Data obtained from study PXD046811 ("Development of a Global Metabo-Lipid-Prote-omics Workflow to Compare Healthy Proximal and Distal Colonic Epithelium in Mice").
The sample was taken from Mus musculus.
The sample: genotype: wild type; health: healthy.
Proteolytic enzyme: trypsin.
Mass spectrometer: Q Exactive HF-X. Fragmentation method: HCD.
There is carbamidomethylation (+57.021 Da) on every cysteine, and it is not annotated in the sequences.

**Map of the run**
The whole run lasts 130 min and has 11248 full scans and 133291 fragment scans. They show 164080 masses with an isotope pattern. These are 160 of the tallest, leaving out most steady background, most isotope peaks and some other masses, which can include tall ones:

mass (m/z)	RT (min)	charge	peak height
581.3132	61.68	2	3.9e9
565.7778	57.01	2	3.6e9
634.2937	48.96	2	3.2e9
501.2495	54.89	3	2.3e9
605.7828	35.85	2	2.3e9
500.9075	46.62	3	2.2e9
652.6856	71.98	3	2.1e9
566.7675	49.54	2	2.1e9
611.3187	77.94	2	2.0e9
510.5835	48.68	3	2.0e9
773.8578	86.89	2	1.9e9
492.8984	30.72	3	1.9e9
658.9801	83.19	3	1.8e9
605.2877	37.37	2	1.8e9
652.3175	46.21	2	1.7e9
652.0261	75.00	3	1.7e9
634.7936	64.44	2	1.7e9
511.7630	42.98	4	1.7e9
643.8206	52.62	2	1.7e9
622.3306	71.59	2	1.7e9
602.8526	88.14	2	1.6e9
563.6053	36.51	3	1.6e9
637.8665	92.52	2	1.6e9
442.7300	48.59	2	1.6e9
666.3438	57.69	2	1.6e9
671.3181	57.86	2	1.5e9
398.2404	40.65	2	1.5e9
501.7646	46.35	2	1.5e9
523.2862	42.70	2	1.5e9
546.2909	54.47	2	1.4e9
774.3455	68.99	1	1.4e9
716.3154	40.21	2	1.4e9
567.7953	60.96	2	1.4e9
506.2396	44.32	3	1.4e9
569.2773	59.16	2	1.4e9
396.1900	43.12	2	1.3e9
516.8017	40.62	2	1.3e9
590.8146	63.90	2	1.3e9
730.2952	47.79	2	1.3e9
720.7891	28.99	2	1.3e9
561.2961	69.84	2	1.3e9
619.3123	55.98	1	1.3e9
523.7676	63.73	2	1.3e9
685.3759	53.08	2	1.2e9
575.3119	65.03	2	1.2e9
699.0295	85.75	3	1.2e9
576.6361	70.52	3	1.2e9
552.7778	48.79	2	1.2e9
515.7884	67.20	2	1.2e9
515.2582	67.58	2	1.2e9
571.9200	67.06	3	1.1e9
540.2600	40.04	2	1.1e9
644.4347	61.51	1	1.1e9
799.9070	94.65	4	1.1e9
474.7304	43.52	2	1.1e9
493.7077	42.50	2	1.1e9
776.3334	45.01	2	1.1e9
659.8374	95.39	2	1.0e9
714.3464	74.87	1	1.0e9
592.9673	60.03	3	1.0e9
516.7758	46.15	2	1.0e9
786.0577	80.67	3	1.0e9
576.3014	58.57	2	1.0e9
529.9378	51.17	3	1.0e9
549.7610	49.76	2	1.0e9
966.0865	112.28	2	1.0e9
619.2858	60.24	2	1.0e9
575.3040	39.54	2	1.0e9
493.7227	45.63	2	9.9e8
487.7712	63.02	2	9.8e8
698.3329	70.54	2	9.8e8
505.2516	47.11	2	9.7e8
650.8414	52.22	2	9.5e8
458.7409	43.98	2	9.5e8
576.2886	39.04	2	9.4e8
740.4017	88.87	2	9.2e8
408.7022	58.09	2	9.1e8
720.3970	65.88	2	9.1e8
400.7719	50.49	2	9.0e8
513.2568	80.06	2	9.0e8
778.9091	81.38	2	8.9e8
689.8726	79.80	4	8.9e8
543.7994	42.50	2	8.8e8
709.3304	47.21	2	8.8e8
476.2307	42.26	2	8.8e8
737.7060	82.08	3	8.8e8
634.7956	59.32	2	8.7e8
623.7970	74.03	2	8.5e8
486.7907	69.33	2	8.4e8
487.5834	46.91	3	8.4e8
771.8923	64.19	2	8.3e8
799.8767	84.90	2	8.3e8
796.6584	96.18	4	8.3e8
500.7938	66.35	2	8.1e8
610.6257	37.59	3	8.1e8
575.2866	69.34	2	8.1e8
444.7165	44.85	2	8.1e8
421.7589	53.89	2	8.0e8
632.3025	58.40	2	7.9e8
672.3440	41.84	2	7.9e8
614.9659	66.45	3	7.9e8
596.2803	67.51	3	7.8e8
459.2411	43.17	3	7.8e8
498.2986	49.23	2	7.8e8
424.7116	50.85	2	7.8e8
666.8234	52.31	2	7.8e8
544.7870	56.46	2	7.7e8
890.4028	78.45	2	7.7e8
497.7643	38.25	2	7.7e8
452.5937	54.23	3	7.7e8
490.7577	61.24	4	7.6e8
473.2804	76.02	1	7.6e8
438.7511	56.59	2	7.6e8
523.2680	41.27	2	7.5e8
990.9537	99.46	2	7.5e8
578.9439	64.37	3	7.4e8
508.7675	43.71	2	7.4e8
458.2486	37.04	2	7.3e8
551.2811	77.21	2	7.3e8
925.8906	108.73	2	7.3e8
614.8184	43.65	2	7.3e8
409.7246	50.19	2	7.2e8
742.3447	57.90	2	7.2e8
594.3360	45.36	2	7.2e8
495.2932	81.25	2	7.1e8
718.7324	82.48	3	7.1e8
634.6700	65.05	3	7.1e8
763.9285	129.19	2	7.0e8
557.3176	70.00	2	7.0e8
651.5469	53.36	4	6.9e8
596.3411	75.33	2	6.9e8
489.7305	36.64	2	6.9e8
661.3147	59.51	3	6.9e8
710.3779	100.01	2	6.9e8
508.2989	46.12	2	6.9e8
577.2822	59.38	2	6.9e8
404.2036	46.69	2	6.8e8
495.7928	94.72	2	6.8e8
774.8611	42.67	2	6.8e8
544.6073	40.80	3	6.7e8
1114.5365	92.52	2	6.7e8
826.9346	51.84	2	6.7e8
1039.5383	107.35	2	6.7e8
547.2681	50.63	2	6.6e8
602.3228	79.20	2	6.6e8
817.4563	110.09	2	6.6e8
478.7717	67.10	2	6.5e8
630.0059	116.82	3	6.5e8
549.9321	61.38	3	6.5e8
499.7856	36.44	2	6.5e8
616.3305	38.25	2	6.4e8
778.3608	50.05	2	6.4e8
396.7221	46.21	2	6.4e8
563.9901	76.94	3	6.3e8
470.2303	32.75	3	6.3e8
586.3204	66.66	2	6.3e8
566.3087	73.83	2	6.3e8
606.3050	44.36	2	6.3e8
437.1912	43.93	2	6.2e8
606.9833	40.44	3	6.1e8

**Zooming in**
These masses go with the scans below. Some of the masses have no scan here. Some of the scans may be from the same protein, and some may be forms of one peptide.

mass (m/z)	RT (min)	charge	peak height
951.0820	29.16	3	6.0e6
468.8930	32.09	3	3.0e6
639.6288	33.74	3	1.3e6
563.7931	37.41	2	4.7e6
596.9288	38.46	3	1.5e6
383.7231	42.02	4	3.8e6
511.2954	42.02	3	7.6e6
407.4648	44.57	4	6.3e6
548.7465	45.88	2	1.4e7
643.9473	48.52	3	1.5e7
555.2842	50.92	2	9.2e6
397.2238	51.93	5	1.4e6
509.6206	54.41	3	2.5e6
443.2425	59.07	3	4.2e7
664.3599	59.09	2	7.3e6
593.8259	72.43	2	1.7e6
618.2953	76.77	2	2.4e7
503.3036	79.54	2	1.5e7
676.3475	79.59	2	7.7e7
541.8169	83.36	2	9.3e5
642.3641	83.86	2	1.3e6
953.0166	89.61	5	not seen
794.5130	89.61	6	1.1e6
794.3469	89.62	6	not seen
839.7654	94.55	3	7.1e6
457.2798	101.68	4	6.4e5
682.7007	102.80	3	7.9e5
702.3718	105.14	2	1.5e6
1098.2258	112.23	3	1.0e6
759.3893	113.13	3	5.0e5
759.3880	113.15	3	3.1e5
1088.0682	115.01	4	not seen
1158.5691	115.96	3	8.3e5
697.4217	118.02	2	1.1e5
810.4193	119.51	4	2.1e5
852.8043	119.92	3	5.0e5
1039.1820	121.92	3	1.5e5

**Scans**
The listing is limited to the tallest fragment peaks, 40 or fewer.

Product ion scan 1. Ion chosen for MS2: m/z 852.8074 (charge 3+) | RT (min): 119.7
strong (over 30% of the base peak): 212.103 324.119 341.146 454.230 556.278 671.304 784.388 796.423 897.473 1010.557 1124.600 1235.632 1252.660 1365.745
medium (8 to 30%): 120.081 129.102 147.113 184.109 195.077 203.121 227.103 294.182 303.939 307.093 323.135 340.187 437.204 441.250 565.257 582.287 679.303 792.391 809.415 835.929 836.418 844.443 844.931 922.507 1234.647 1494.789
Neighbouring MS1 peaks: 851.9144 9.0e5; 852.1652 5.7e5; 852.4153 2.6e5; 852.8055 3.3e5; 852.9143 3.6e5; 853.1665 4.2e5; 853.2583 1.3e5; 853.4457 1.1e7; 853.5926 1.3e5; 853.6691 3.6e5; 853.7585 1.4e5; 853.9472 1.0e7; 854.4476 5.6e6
Fragment annotation: 844.443: y7
Leading candidate: NILMSKAKPPKYLLDN(+0.98)CAPLLR [outside chance, 15%]; else LSLVPGPWASPSLVVFPPRHM(+15.99)PR [outside chance, 15%]

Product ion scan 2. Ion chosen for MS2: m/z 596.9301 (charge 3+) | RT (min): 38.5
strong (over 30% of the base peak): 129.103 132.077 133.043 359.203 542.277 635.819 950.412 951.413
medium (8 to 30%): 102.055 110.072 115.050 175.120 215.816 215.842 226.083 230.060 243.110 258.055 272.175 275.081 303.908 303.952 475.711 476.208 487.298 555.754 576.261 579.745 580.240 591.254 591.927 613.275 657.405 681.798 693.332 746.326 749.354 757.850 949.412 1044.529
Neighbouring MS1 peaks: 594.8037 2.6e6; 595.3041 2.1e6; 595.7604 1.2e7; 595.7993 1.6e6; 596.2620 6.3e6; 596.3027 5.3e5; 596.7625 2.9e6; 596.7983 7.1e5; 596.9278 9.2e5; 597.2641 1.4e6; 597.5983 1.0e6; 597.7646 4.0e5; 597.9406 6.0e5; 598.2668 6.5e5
Fragment annotation: 175.120: y1 +R; 359.203: y3 +PS; 487.298: y4 +K; 657.405: y6 +GL; 1044.529: y9 +EEE; 635.819: y11^2+ +PE; 693.332: y12^2+ +D; 757.850: y13^2+ +E; 275.081: b2 +CN; 258.055: b2-NH3; 133.043: a1; 591.254: prec-NH3^3+; 102.055: imm(E)
Leading candidate: CNEDPEEEEGLKPSR [secure, 99%]

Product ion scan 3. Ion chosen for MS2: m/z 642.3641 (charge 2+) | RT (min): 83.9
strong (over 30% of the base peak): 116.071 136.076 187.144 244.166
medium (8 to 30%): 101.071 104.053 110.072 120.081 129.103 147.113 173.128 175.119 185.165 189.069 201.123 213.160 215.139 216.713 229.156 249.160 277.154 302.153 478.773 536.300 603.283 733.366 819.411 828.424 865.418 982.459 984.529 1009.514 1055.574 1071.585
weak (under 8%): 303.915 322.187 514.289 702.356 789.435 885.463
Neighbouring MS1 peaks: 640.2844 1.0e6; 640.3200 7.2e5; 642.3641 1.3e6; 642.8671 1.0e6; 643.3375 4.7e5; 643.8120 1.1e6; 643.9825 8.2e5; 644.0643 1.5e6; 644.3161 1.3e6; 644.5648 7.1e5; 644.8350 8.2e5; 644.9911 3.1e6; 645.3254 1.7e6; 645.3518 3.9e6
Fragment annotation: 116.071: y1 +P; 229.156: y2 +L; 215.139: b2 +TL; 885.463: b8; 984.529: b9 +V; 1055.574: b10 +A; 187.144: a2; 101.071: imm(Q)
Leading candidate: TLDQKLEGVALP [probable, 90%]

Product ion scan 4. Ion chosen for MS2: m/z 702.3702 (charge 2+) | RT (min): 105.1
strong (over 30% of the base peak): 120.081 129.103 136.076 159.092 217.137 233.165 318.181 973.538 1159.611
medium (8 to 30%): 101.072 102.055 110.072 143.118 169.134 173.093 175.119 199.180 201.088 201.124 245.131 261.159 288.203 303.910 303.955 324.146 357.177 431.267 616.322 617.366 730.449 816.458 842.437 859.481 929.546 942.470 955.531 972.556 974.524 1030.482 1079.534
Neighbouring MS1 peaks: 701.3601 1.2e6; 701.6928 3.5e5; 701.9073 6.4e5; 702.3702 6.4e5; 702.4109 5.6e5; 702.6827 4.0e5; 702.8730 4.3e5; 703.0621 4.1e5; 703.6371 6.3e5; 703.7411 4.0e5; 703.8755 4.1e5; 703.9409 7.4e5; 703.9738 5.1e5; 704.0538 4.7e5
Fragment annotation: 175.119: y1 +R; 617.366: y5; 730.449: y6 +L; 859.481: y7 +E; 973.538: y8 +N; 1159.611: y9 +W; 245.131: b2 +IM; 955.531: y8-H2O; 217.137: a2; 357.177: int(NEL); 102.055: imm(E); 159.092: imm(W)
Leading candidate: IMWNELETLVR [secure, 99%]

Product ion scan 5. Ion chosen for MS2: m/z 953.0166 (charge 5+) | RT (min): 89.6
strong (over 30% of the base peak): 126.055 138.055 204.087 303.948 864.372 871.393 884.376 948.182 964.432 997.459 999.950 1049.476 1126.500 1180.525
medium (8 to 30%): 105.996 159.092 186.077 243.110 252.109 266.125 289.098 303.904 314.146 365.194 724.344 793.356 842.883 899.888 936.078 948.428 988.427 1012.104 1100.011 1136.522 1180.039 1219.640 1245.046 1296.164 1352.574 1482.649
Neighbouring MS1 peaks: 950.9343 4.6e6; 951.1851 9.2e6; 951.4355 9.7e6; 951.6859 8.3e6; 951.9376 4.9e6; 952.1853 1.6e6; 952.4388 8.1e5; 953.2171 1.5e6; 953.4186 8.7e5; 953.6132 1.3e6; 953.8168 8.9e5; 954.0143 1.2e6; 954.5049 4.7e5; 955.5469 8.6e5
Fragment annotation: 793.356: y12^2+; 842.883: y13^2+ +V; 871.393: y14^2+ +G; 964.432: y15^2+ +W; 999.950: y16^2+ +A; 1049.476: y17^2+ +V; 1100.011: y18^2+ +T; 1352.574: y22^2+; 988.427: y25^3+ +SAT; 1012.104: y26^3+ +A; 252.109: b2 +NH; 365.194: b3 +I; 724.344: b6 +MDL; 884.376: b7 +C; 997.459: b8 +I; 1126.500: b9 +E; 864.372: b14^2+; 899.888: b15^2+ +A; 243.110: int(NQ); 289.098: int(CQ); 314.146: int(QAN); 159.092: imm(W)
Leading candidate: NHIMDLCIECQANQASATSEECTVAWGVCNHAFHFHCISR [probable, 90%]

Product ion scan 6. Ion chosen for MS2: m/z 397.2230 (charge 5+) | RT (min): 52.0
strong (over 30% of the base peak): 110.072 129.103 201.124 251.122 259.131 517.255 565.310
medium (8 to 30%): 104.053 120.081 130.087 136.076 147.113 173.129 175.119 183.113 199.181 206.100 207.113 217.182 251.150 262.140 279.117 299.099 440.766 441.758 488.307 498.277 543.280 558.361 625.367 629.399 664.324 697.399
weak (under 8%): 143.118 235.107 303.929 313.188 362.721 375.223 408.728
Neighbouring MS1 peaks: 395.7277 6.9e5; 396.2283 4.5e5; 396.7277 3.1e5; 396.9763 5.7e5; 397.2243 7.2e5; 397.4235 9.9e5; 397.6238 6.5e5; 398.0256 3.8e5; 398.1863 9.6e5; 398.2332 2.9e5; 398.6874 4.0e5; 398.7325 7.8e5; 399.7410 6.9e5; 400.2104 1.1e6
Fragment annotation: 147.113: y1 +K; 262.140: y2 +D; 375.223: y3 +I; 488.307: y4 +L; 625.367: y5 +H; 313.188: y5^2+; 362.721: y6^2+ +V; 440.766: y8^2+ +GV; 498.277: y9^2+ +N(+0.98); 543.280: y15^3+; 129.103: y1-H2O; 130.087: y1-NH3; 199.181: a2; 110.072: imm(H)
Leading candidate: LLKADHHATN(+0.98)GVVHLIDK [probable, 95%]

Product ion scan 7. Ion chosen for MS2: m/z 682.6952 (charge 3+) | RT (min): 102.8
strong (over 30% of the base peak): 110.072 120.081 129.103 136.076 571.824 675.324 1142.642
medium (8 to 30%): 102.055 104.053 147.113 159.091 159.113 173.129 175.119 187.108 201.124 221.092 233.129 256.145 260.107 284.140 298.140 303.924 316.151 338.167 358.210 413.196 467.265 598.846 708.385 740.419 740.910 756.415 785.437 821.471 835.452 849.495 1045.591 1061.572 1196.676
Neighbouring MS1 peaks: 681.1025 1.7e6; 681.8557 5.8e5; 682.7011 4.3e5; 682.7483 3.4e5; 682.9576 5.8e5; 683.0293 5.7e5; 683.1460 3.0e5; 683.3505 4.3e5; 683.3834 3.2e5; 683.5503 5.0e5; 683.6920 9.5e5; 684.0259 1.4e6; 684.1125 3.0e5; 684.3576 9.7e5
Fragment annotation: 147.113: y1 +K; 358.210: y3 +PN; 835.452: y7; 1045.591: y9 +PL; 1142.642: y10 +P; 571.824: y10^2+; 201.124: b2 +LS; 316.151: b3 +D; 129.103: y1-H2O; 298.140: b3-H2O; 173.129: a2; 104.053: imm(M); 120.081: imm(F)
Leading candidate: LSDFAAALDPPLFMAKPNK [probable, 90%]

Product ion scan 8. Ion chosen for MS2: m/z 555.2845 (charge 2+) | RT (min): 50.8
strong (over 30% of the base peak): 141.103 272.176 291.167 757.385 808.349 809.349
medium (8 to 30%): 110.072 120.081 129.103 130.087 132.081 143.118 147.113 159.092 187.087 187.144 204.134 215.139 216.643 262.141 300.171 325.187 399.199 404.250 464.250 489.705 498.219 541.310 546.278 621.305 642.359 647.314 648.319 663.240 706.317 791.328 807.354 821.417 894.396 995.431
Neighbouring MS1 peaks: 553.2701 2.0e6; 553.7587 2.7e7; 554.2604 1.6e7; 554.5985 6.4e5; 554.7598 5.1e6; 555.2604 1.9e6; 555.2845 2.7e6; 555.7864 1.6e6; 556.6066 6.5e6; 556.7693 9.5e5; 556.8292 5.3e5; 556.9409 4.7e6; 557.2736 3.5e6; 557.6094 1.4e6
Fragment annotation: 147.113: y1 +K; 204.134: y2 +G; 291.167: y3 +S; 404.250: y4 +L; 541.310: y5 +H; 642.359: y6 +T; 757.385: y7 +D; 464.250: y9^2+ +GL; 706.317: b7; 129.103: y1-H2O; 130.087: y1-NH3; 546.278: prec-H2O^2+; 110.072: imm(H)
Leading candidate: (-17.03)-QAGLDTHLSGK [secure, 99%]

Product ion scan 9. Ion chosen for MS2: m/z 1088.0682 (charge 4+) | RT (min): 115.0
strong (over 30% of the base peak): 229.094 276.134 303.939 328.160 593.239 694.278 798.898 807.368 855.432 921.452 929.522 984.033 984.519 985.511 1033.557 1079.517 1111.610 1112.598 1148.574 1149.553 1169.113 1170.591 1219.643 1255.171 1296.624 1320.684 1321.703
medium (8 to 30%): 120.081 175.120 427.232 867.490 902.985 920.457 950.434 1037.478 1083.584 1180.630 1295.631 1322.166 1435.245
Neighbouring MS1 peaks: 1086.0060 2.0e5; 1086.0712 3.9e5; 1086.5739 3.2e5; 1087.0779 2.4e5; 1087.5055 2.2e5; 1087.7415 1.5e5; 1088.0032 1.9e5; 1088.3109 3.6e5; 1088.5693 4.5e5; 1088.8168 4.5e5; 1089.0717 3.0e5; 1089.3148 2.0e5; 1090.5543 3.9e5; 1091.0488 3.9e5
Fragment annotation: 175.120: y1 +R; 984.033: y17^2+; 1033.557: y18^2+ +V; 1111.610: y20^2+ +GV; 1169.113: y21^2+ +N(+0.98); 1219.643: y22^2+ +T; 1255.171: y23^2+ +A; 1320.684: y24^2+ +M; 229.094: b2 +NN; 328.160: b3 +V; 427.232: b4 +V; 984.519: b9; 1180.630: b11 +PV; 798.898: b15^2+; 855.432: b16^2+ +I
Leading candidate: NNVVSVNKEPVAETDIMATN(+0.98)GVVYAINTVLQPPANRPQER [probable, 90%]

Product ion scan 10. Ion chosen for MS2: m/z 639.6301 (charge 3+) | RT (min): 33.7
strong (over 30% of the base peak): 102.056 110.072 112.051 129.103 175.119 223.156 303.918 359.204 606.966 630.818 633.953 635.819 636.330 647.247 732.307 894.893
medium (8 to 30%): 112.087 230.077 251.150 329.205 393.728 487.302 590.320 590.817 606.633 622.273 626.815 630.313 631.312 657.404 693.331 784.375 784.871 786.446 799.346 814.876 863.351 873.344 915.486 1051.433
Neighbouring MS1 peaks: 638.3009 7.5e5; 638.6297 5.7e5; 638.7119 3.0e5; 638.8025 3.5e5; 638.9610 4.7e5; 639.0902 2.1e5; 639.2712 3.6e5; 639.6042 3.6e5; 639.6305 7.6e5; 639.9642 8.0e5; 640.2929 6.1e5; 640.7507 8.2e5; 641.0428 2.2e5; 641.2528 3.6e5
Relative to scan 2, this peptide measures about 128.10 Da heavier. The peaks in common include scan 2's y1, y3, y4, y6, y11^2+ and y12^2+.
Fragment annotation: 175.119: y1 +R; 359.204: y3 +PS; 487.302: y4 +K; 657.404: y6 +GL; 329.205: y6^2+; 786.446: y7 +E; 393.728: y7^2+; 915.486: y8 +E; 635.819: y11^2+ +PEE; 693.331: y12^2+ +D; 814.876: y14^2+ +NE; 894.893: y15^2+ +C; 647.247: b5; 873.344: b7 +PE; 626.815: y11-H2O^2+; 633.953: prec-NH3^3+; 102.056: imm(E); 112.087: imm(R-NH3)
Leading candidate: KCNEDPEEEEGLKPSR [secure, 99%]

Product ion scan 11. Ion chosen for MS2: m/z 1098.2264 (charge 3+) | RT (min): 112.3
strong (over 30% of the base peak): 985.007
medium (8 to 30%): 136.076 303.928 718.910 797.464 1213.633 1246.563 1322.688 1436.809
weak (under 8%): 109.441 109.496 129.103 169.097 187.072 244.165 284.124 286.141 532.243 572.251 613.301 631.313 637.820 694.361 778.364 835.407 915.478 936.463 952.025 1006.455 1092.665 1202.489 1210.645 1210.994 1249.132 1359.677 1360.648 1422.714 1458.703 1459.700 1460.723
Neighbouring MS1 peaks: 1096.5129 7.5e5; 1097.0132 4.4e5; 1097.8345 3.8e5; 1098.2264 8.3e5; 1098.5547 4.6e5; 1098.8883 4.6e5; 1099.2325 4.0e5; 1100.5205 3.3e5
Fragment annotation: 1436.809: y13; 718.910: y13^2+; 1213.633: y22^2+; 1249.132: y23^2+ +A; 1322.688: y24^2+ +F; 1422.714: y26^2+ +TV; 187.072: b2 +EG; 286.141: b3 +V; 129.103: y1-H2O; 532.243: b5-H2O; 631.313: b6-H2O; 778.364: b7-H2O; 136.076: imm(Y)
Leading candidate: EGVYTVFAPTNEAFQAMPPEELNKLLANAK [uncertain, 60%]

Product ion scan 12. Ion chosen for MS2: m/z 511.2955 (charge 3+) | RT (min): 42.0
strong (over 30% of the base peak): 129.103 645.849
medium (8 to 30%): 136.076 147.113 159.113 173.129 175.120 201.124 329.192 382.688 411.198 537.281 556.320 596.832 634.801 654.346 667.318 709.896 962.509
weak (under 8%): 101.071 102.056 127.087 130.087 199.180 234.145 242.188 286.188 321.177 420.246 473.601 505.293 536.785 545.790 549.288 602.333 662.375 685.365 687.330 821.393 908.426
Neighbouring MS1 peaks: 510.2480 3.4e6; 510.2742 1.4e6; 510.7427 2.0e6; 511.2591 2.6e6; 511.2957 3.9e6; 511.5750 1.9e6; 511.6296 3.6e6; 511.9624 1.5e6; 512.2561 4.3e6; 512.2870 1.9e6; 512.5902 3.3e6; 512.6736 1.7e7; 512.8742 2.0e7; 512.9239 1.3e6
Fragment annotation: 147.113: y1 +K; 234.145: y2 +S; 321.177: y3 +S; 420.246: y4 +V; 549.288: y5 +E; 662.375: y6 +L; 962.509: y9 +GDK; 545.790: y10^2+ +Q; 602.333: y11^2+ +L; 645.849: y12^2+ +S; 709.896: y13^2+ +K; 473.601: y13^3+; 242.188: b2 +LK; 129.103: y1-H2O; 130.087: y1-NH3; 536.785: y10-H2O^2+; 537.281: y10-NH3^2+; 505.293: prec-H2O^3+; 101.071: imm(Q); 102.056: imm(E)
Leading candidate: LKSLQGDKLEVSSK [secure, 99%]

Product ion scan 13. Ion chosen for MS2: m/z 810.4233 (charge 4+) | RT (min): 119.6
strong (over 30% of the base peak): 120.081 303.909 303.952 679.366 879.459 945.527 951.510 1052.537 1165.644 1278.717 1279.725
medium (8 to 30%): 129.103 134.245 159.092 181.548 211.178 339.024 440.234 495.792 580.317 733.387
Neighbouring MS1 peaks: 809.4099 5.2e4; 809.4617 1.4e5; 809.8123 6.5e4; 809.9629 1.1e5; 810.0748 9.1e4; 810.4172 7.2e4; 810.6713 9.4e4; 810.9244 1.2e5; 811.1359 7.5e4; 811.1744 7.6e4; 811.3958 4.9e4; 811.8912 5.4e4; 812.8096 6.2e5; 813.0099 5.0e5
Fragment annotation: 951.510: y8; 1052.537: y9 +T; 1165.644: y10 +L; 1278.717: y11 +I; 580.317: b5; 679.366: b6 +V; 879.459: b8 +AE; 440.234: b8^2+; 129.103: y1-H2O; 1279.725: y11 13C
Leading candidate: HEILSVAEVTTCEYEVVILTPLLCSHPK at M+1 [probable, 90%]

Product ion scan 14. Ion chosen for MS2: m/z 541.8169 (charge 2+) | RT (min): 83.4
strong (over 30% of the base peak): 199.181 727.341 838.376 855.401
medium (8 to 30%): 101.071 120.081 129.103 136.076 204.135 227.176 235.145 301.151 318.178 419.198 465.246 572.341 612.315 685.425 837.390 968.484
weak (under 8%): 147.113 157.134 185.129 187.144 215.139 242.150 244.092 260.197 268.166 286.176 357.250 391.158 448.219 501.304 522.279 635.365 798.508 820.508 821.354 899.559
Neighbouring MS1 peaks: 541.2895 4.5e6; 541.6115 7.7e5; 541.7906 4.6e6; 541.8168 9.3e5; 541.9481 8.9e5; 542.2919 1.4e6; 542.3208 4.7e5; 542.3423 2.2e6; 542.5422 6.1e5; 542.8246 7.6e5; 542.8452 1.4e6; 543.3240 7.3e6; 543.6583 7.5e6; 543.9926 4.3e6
Fragment annotation: 147.113: y1 +K; 260.197: y2 +I; 820.508: y7; 129.103: y1-H2O; 235.145: a2; 136.076: imm(Y)
Leading candidate: YVAVYNLIK [favoured, 70%]
Likely interfering peptide: LLQDFFNGK (2+), giving 204.135: y2; 227.176: b2; 318.178: y3; 465.246: y4; 612.315: y5; 727.341: y6; 855.401: y7; 968.484: y8

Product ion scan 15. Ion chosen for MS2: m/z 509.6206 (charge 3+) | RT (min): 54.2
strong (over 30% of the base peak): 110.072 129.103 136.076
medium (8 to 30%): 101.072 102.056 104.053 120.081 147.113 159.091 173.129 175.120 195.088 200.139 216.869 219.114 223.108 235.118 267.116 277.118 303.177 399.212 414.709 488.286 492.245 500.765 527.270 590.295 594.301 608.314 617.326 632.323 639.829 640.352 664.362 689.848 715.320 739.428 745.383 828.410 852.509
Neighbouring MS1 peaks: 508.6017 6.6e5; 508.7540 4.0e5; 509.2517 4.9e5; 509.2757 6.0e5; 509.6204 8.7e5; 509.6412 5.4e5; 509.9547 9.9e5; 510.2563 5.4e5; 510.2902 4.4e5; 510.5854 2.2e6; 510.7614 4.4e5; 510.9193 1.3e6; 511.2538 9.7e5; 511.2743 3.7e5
Fragment annotation: 175.120: y1 +R; 399.212: y3 +HS; 527.270: y4 +Q; 640.352: y5 +L; 739.428: y6 +V; 852.509: y7 +L; 664.362: y11^2+; 200.139: b2 +AK; 101.072: imm(Q); 110.072: imm(H); 136.076: imm(Y)
Leading candidate: AKSPYQLVLQHSR [secure, 99%]

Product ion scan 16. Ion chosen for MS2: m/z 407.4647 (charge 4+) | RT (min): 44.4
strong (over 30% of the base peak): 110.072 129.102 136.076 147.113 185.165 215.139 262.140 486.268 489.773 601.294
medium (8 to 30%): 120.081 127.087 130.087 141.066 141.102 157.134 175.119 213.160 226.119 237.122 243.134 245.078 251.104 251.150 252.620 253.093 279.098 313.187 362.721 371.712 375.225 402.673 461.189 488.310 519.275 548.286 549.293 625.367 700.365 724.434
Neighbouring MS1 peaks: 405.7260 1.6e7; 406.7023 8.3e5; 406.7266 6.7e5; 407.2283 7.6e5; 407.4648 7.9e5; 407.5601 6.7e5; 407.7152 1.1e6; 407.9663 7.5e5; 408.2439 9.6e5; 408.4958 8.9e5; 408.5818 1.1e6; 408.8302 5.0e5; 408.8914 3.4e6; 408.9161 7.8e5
Relative to scan 6, this peptide measures about 355.25 Da lighter. Recurring here: scan 6's y1, y2, y3, y4, y5, y5^2+ and y6^2+.
Fragment annotation: 147.113: y1 +K; 262.140: y2 +D; 375.225: y3 +I; 488.310: y4 +L; 625.367: y5 +H; 313.187: y5^2+; 724.434: y6 +V; 362.721: y6^2+; 519.275: y14^3+; 461.189: b4; 402.673: b8^2+; 129.102: y1-H2O; 130.087: y1-NH3; 110.072: imm(H)
Leading candidate: ADHHATNGVVHLIDK [secure, 99%]

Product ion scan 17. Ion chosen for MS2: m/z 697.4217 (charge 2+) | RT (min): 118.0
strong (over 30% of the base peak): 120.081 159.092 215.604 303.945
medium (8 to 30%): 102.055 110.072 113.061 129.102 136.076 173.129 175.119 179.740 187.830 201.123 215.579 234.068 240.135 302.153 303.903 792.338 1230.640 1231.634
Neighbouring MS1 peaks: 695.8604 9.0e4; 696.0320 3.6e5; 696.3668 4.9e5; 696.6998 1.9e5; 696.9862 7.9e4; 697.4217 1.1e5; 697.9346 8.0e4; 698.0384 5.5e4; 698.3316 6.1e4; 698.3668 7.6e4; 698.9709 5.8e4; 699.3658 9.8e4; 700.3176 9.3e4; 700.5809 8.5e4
Fragment annotation: no ion series assigned
Leading candidate: no reliable match

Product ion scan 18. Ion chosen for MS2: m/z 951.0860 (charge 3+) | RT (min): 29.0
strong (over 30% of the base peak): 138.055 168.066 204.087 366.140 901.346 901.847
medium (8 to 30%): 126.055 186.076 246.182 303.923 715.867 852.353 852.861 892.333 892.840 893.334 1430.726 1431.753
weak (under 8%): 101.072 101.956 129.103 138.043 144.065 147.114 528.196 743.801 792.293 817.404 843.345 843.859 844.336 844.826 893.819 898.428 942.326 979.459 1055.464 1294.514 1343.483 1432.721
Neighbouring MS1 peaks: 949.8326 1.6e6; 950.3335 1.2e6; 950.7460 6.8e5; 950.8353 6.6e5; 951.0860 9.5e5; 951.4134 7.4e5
Fragment annotation: no ion series assigned
Leading candidate: none found

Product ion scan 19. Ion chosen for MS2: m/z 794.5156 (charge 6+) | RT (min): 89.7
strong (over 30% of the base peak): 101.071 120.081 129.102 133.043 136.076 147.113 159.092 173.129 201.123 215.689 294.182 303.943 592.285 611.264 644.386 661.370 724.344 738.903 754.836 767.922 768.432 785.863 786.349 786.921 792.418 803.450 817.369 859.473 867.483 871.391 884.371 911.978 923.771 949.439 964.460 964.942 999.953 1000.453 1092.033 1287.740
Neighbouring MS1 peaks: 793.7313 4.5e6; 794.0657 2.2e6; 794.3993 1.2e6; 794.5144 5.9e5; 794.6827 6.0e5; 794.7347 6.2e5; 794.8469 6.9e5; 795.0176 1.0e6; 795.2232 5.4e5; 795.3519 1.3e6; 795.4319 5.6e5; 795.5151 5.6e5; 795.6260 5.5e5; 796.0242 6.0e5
Fragment annotation: 871.391: y14^2+; 999.953: y16^2+ +AW; 611.264: b5; 724.344: b6 +L; 884.371: b7 +C; 101.071: imm(Q); 120.081: imm(F); 133.043: imm(C(cam)); 159.092: imm(W); 1000.453: y16^2+ 13C
Leading candidate: NHIMDLCIECQANQASATSEECTVAWGVCNHAFHFHCISR at M+1 [uncertain, 50%]

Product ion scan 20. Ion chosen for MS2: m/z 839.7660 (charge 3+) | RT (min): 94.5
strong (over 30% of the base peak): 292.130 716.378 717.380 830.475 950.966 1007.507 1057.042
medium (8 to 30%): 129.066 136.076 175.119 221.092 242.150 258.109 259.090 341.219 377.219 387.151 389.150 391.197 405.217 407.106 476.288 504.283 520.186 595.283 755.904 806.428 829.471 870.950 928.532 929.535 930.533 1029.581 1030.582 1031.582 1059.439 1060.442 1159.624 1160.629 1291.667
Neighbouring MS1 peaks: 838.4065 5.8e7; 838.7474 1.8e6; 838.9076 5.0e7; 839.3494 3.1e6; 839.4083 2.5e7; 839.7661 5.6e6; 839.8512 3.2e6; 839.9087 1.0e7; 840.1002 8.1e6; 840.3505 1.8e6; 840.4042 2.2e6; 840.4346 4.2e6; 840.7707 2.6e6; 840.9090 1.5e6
Fragment annotation: 175.119: y1 +R; 755.904: y13^2+; 806.428: y14^2+ +T; 870.950: y15^2+ +E; 950.966: y16^2+ +C; 1057.042: y18^2+ +VI; 221.092: b2 +YG; 292.130: b3 +A; 405.217: b4 +L; 504.283: b5 +V; 377.219: a4; 476.288: a5; 242.150: int(QI); 341.219: int(GALV); 136.076: imm(Y)
Leading candidate: YGALVICETPEQIANLEEVGRR [probable, 90%]
Likely interfering peptide: GAEEMETVIPVDVMR (2+), giving 129.066: b2; 258.109: b3; 387.151: b4; 716.378: y6; 928.532: y8; 1029.581: y9

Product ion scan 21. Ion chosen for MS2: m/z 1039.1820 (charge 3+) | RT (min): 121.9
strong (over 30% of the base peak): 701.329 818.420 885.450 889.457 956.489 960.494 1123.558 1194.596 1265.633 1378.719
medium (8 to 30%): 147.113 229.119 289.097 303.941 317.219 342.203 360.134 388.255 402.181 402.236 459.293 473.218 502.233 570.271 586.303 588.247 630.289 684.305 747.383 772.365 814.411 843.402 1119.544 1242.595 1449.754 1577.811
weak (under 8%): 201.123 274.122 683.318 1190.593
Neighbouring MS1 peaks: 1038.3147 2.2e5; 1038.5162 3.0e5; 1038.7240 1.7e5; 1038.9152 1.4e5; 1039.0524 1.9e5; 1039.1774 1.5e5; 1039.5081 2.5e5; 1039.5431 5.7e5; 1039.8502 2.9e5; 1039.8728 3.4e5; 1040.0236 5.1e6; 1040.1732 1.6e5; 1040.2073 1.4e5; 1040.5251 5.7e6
Fragment annotation: 1242.595: y11; 1449.754: y27^2+; 570.271: b6
Leading candidate: GCPAALPLSNLYETMGVVGSTTTQLYTDR [uncertain, 60%]
Likely interfering peptide: DILCQALAAYAAACQAAGIK (2+), giving 147.113: y1; 229.119: b2; 317.219: y3; 342.203: b3; 388.255: y4; 459.293: y5; 502.233: b4; 630.289: b5; 701.329: b6; 747.383: y7; 814.411: b7; 818.420: y8; 885.450: b8; 889.457: y9; 956.489: b9; 960.494: y10; 1119.544: b10; 1123.558: y11; 1190.593: b11; 1194.596: y12; 1265.633: y13; 1378.719: y14; 1577.811: y16

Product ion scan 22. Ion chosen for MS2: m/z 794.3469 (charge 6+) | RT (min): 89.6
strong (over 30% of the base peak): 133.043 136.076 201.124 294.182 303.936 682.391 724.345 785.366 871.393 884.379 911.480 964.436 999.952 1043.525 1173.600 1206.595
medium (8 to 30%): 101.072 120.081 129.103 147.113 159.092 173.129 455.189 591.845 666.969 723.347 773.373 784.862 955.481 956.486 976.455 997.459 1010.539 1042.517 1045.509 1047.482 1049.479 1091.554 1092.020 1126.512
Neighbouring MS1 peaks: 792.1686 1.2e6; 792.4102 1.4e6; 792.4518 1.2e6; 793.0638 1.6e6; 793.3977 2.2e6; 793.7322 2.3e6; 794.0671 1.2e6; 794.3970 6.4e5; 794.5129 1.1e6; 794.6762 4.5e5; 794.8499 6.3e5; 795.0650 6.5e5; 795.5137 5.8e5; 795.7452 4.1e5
The same neutral mass as scan 5, at another charge and at about the same time. Recurring here: scan 5's b6, b7, b8, b9, y14^2+, y15^2+, y16^2+ and y17^2+.
Fragment annotation: 871.393: y14^2+; 964.436: y15^2+ +W; 999.952: y16^2+ +A; 666.969: y16^3+; 1049.479: y17^2+ +V; 724.345: b6; 884.379: b7 +C; 997.459: b8 +I; 1126.512: b9 +E; 101.072: imm(Q); 120.081: imm(F); 133.043: imm(C(cam)); 159.092: imm(W)
Leading candidate: NHIMDLCIECQANQASATSEECTVAWGVCNHAFHFHCISR [uncertain, 60%]

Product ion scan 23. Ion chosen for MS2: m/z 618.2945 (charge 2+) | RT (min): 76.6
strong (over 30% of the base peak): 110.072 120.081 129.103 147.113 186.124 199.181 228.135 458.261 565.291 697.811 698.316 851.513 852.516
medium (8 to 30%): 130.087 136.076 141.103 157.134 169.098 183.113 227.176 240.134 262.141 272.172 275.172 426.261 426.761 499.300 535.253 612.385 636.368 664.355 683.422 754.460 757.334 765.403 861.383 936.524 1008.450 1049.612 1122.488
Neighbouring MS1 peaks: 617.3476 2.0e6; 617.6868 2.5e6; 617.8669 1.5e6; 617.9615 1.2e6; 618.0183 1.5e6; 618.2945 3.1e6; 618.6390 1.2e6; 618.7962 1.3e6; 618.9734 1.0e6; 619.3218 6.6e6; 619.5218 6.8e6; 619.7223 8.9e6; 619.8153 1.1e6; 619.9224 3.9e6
Fragment annotation: 147.113: y1 +K; 275.172: y3 +GA; 535.253: y5 +ME; 698.316: y6 +Y; 861.383: y7 +Y; 1008.450: y8 +F; 1122.488: y9 +N; 228.135: b2 +IN; 129.103: y1-H2O; 130.087: y1-NH3; 120.081: imm(F); 136.076: imm(Y)
Leading candidate: INFYYMEGAK [secure, 99%]

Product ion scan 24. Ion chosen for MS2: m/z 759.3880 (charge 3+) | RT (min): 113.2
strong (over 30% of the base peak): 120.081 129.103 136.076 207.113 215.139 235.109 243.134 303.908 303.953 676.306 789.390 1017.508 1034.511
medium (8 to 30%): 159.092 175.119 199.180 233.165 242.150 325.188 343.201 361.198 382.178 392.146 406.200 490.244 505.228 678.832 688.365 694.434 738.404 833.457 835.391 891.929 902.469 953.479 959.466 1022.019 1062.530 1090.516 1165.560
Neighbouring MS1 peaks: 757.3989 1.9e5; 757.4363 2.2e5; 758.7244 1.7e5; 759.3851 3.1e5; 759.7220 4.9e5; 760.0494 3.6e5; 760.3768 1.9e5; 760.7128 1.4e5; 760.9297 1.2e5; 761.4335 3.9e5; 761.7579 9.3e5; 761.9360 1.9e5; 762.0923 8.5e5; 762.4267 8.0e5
Fragment annotation: 175.119: y1 +R; 361.198: y2 +W; 490.244: y3 +E; 676.306: y5 +GE; 789.390: y6 +L; 902.469: y7 +L; 1017.508: y16^2+; 243.134: b2 +LE; 406.200: b3 +Y; 678.832: b11-H2O^2+; 215.139: a2; 207.113: int(FS-CO); 235.109: int(FS); 382.178: int(FSF); 120.081: imm(F); 136.076: imm(Y); 159.092: imm(W)
Leading candidate: LEYFKPFSFNTLLGEEWR [probable, 90%]

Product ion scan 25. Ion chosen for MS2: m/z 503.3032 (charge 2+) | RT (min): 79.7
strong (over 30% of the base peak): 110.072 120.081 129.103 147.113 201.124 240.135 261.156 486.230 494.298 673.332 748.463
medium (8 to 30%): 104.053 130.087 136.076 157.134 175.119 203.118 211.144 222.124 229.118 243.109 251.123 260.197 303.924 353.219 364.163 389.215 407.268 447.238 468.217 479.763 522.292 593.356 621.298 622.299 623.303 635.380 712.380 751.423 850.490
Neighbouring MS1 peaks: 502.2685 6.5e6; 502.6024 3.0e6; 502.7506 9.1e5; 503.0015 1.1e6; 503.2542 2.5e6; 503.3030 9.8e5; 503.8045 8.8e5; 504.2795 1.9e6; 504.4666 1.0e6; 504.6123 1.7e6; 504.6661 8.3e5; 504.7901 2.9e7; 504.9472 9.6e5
Fragment annotation: 147.113: y1 +K; 260.197: y2 +I; 407.268: y3 +F; 522.292: y4 +D; 635.380: y5 +L; 748.463: y6 +L; 129.103: y1-H2O; 130.087: y1-NH3; 240.135: b2-H2O; 353.219: b3-H2O; 494.298: prec-H2O^2+; 120.081: imm(F)
Leading candidate: EKLLDFIK [secure, 99%]

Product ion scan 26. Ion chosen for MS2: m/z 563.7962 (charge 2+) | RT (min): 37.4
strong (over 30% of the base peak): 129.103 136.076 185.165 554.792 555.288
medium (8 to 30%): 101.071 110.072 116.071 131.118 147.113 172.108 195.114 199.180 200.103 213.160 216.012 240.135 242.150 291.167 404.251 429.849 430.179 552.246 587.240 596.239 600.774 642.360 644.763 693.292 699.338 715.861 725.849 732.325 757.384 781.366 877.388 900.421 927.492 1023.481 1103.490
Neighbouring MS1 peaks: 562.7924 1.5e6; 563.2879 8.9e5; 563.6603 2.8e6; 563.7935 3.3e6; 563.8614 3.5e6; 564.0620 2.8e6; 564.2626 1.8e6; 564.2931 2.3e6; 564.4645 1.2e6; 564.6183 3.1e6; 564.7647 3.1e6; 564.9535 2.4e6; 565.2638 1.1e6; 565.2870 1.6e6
Against scan 8, the neutral mass is about 17.02 Da heavier. Recurring here: that scan's y1, y3, y4, y6 and y7.
Fragment annotation: 147.113: y1 +K; 291.167: y3 +SG; 404.251: y4 +L; 642.360: y6 +TH; 757.384: y7 +D; 927.492: y9 +GL; 200.103: b2 +QA; 129.103: y1-H2O; 101.071: a1; 172.108: a2; 554.792: prec-H2O^2+; 555.288: prec-NH3^2+; 242.150: int(AGL); 110.072: imm(H)
Leading candidate: QAGLDTHLSGK [secure, 99%]

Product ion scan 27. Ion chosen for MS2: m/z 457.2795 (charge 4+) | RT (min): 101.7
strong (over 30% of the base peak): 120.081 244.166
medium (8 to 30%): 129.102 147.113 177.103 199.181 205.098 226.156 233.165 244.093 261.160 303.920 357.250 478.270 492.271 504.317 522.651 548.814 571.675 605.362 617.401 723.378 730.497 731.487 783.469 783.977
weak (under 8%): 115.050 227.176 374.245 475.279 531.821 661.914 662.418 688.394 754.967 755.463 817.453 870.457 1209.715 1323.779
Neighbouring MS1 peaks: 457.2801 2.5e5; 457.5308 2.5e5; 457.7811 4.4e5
Fragment annotation: 147.113: y1 +K; 244.166: y2 +P; 357.250: y3 +L; 504.317: y4 +F; 617.401: y5 +L; 730.497: y6 +L; 754.967: y13^2+; 783.469: y14^2+ +G; 522.651: y14^3+; 571.675: y15^3+ +F; 261.160: b2 +IF; 492.271: b9^2+; 548.814: b10^2+ +I; 1209.715: b11 +L; 605.362: b11^2+; 129.102: y1-H2O; 226.156: y2-H2O; 233.165: a2; 115.050: int(GG); 177.103: int(FG-CO); 199.181: int(IL-CO); 205.098: int(FG); 227.176: int(IL); 244.093: int(GGE); 374.245: int(LLF); 120.081: imm(F); 755.463: y13^2+ 13C; 783.977: y14^2+ 13C
Leading candidate: IFGGEIKTHILLFLPK [secure, 99%]

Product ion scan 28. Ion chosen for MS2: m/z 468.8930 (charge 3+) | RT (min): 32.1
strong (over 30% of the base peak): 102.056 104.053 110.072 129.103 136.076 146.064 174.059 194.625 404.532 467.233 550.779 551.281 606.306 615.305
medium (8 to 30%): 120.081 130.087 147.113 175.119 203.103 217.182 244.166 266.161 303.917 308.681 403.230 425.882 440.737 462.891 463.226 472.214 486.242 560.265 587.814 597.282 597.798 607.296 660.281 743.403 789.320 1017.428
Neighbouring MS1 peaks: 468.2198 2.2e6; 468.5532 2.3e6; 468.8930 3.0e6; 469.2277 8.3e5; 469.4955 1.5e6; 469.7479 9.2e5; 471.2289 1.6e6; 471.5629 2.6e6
Fragment annotation: no ion series assigned
Leading candidate: no confident match

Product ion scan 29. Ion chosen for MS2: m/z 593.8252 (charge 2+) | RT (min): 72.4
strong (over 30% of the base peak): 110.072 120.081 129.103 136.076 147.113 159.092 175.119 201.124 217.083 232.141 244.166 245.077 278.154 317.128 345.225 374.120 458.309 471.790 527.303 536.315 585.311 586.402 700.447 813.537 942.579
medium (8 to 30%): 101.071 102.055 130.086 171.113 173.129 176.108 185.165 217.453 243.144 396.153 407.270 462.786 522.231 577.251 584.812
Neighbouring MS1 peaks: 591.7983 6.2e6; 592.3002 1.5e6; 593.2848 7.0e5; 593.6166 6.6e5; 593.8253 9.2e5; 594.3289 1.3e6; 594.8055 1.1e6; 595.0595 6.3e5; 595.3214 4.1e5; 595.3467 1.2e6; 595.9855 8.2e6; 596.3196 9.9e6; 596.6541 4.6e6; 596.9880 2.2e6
Fragment annotation: 175.119: y1 +R; 232.141: y2 +G; 345.225: y3 +L; 458.309: y4 +L; 586.402: y5 +K; 700.447: y6 +N; 813.537: y7 +L; 407.270: y7^2+; 942.579: y8 +E; 471.790: y8^2+; 536.315: y9^2+ +E; 245.077: b2 +DE; 374.120: b3 +E; 462.786: y8-H2O^2+; 527.303: y9-H2O^2+; 217.083: a2; 585.311: prec-NH3^2+; 171.113: int(LG); 243.144: int(NK); 102.055: imm(E)
Leading candidate: DEELNKLLGR [secure, 99%]

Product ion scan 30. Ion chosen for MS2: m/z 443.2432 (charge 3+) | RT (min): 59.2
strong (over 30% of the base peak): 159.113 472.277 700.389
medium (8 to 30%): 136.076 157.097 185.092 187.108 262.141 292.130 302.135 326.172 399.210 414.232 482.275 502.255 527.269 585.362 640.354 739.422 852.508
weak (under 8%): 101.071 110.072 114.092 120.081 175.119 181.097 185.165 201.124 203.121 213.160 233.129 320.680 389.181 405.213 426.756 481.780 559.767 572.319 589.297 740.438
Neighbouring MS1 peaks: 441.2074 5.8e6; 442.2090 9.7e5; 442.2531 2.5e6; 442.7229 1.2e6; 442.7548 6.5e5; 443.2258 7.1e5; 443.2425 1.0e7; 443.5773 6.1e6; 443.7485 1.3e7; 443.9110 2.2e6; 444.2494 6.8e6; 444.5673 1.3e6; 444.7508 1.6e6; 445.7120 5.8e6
Relative to scan 15, the neutral mass is about 199.13 Da lighter. Recurring here: that scan's y1, y3, y4, y5, y6 and y7.
Fragment annotation: 175.119: y1 +R; 399.210: y3 +HS; 527.269: y4 +Q; 640.354: y5 +L; 320.680: y5^2+; 739.422: y6 +V; 852.508: y7 +L; 426.756: y7^2+; 572.319: y9^2+ +YQ; 414.232: y10^3+ +P; 185.092: b2 +SP; 589.297: b5 +YQL; 481.780: y8-H2O^2+; 482.275: y8-NH3^2+; 157.097: a2; 389.181: int(PYQ); 405.213: int(YQL); 101.071: imm(Q); 110.072: imm(H); 136.076: imm(Y)
Leading candidate: SPYQLVLQHSR [secure, 99%]

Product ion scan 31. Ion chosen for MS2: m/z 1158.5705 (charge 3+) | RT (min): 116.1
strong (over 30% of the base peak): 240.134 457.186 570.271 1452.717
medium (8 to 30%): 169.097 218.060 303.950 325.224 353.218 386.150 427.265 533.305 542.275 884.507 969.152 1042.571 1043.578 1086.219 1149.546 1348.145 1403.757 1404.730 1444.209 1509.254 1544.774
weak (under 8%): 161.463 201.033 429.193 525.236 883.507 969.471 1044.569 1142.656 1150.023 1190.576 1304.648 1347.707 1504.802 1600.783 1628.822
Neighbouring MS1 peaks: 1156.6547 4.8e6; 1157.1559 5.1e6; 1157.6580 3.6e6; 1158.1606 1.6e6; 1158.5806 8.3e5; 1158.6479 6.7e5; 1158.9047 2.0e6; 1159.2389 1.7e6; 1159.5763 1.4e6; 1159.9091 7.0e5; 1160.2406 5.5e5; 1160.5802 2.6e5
Fragment annotation: 533.305: y4; 1600.783: y14; 1190.576: y21^2+; 1452.717: y26^2+; 1509.254: y27^2+ +L; 1544.774: y28^2+ +A; 1628.822: y30^2+ +PA; 1086.219: y30^3+; 218.060: b2 +GC; 386.150: b4 +PA; 457.186: b5 +A; 570.271: b6 +L; 1444.209: y26-NH3^2+; 429.193: a5; 542.275: a6; 169.097: int(PA); 240.134: int(PAA); 353.218: int(PAAL)
Leading candidate: GCPAALPLSNLYETMGVVGSTTTQLYTDRTEK [uncertain, 60%]

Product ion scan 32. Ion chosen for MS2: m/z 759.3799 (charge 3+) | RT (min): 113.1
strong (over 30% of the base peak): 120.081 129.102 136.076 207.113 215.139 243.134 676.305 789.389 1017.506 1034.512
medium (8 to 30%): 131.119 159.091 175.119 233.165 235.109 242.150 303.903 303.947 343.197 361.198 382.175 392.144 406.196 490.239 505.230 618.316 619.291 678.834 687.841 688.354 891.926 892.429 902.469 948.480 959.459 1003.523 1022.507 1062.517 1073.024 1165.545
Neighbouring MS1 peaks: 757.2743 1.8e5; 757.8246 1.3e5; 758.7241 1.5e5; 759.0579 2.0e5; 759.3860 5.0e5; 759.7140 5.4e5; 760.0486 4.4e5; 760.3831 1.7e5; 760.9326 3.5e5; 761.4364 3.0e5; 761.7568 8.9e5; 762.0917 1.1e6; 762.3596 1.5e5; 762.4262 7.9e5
The same precursor as scan 24 and at about the same time. Recurring here: that scan's b3, y1, y2, y3, y5, y6, y7 and y16^2+.
Fragment annotation: 175.119: y1 +R; 361.198: y2 +W; 490.239: y3 +E; 619.291: y4 +E; 676.305: y5 +G; 789.389: y6 +L; 902.469: y7 +L; 1003.523: y8 +T; 1017.506: y16^2+; 243.134: b2 +LE; 406.196: b3 +Y; 687.841: b11^2+; 1073.024: y17-H2O^2+; 678.834: b11-H2O^2+; 215.139: a2; 207.113: int(FS-CO); 235.109: int(FS); 382.175: int(FSF); 120.081: imm(F); 136.076: imm(Y); 159.091: imm(W)
Leading candidate: LEYFKPFSFNTLLGEEWR [probable, 90%]

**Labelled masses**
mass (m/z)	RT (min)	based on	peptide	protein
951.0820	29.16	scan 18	unknown	-
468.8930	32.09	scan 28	unknown	-
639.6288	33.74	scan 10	KCNEDPEEEEGLKPSR	Scn7a
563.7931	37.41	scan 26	QAGLDTHLSGK	Tgfbi
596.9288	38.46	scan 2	CNEDPEEEEGLKPSR	Scn7a
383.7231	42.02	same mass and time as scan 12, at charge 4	LKSLQGDKLEVSSK	Tgfbi
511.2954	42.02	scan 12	LKSLQGDKLEVSSK	Tgfbi
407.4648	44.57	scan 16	ADHHATNGVVHLIDK	Tgfbi
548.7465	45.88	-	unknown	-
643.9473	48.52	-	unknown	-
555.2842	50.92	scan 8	(-17.03)-QAGLDTHLSGK	Tgfbi
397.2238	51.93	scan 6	LLKADHHATN(+0.98)GVVHLIDK	Tgfbi
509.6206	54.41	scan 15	AKSPYQLVLQHSR	Tgfbi
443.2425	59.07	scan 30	SPYQLVLQHSR	Tgfbi
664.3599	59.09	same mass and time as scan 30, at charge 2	SPYQLVLQHSR	Tgfbi
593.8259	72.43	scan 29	DEELNKLLGR	H2ac4 (or a close relative)
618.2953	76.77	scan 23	INFYYMEGAK	Scn7a
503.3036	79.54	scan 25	EKLLDFIK	P4hb
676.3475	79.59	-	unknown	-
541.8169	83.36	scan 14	YVAVYNLIK (uncertain)	Usp8, if the peptide is right
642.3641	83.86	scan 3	TLDQKLEGVALP	Stxbp2
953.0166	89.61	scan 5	NHIMDLCIECQANQASATSEECTVAWGVCNHAFHFHCISR	Rbx1
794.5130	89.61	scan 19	NHIMDLCIECQANQASATSEECTVAWGVCNHAFHFHCISR at M+1 (uncertain)	Rbx1, if the peptide is right
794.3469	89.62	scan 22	NHIMDLCIECQANQASATSEECTVAWGVCNHAFHFHCISR (uncertain)	Rbx1, if the peptide is right
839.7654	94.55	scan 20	YGALVICETPEQIANLEEVGRR	Tsfm
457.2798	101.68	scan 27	IFGGEIKTHILLFLPK	P4hb
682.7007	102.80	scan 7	LSDFAAALDPPLFMAKPNK	Scn7a
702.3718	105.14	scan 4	IMWNELETLVR	IntS13
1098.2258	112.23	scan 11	EGVYTVFAPTNEAFQAMPPEELNKLLANAK (uncertain)	Tgfbi, if the peptide is right
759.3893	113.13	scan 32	LEYFKPFSFNTLLGEEWR	D3Ertd751e
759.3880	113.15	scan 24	LEYFKPFSFNTLLGEEWR	D3Ertd751e
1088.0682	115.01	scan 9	NNVVSVNKEPVAETDIMATN(+0.98)GVVYAINTVLQPPANRPQER	Tgfbi
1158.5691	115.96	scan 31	GCPAALPLSNLYETMGVVGSTTTQLYTDRTEK (uncertain)	Tgfbi, if the peptide is right
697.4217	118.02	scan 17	unknown	-
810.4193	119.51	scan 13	HEILSVAEVTTCEYEVVILTPLLCSHPK at M+1	Erlec1
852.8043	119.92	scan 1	NILMSKAKPPKYLLDN(+0.98)CAPLLR (only a guess)	Gcn1, if the peptide is right
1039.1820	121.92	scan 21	GCPAALPLSNLYETMGVVGSTTTQLYTDR (uncertain)	Tgfbi, if the peptide is right

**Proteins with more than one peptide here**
- Scans 2, 7, 10 and 23: 4 peptides of Sodium channel protein type 7 subunit alpha (Scn7a, B1AYL1). These scans cover residues 28-43, 294-303 and 1538-1556 of its 1681 residues.
- Scans 6, 8, 9, 12, 15, 16, 26 and 30: 7 peptides of Transforming growth factor-beta-induced protein ig-h3 (Tgfbi, P82198). These scans cover residues 26-38, 217-234, 397-407 and 589-642 of its 683 residues. Scans 11, 21 and 31 may belong here too.
- Scans 25 and 27: 2 peptides of Protein disulfide-isomerase (P4hb, P09103). These scans cover residues 225-232 and 250-265 of its 509 residues.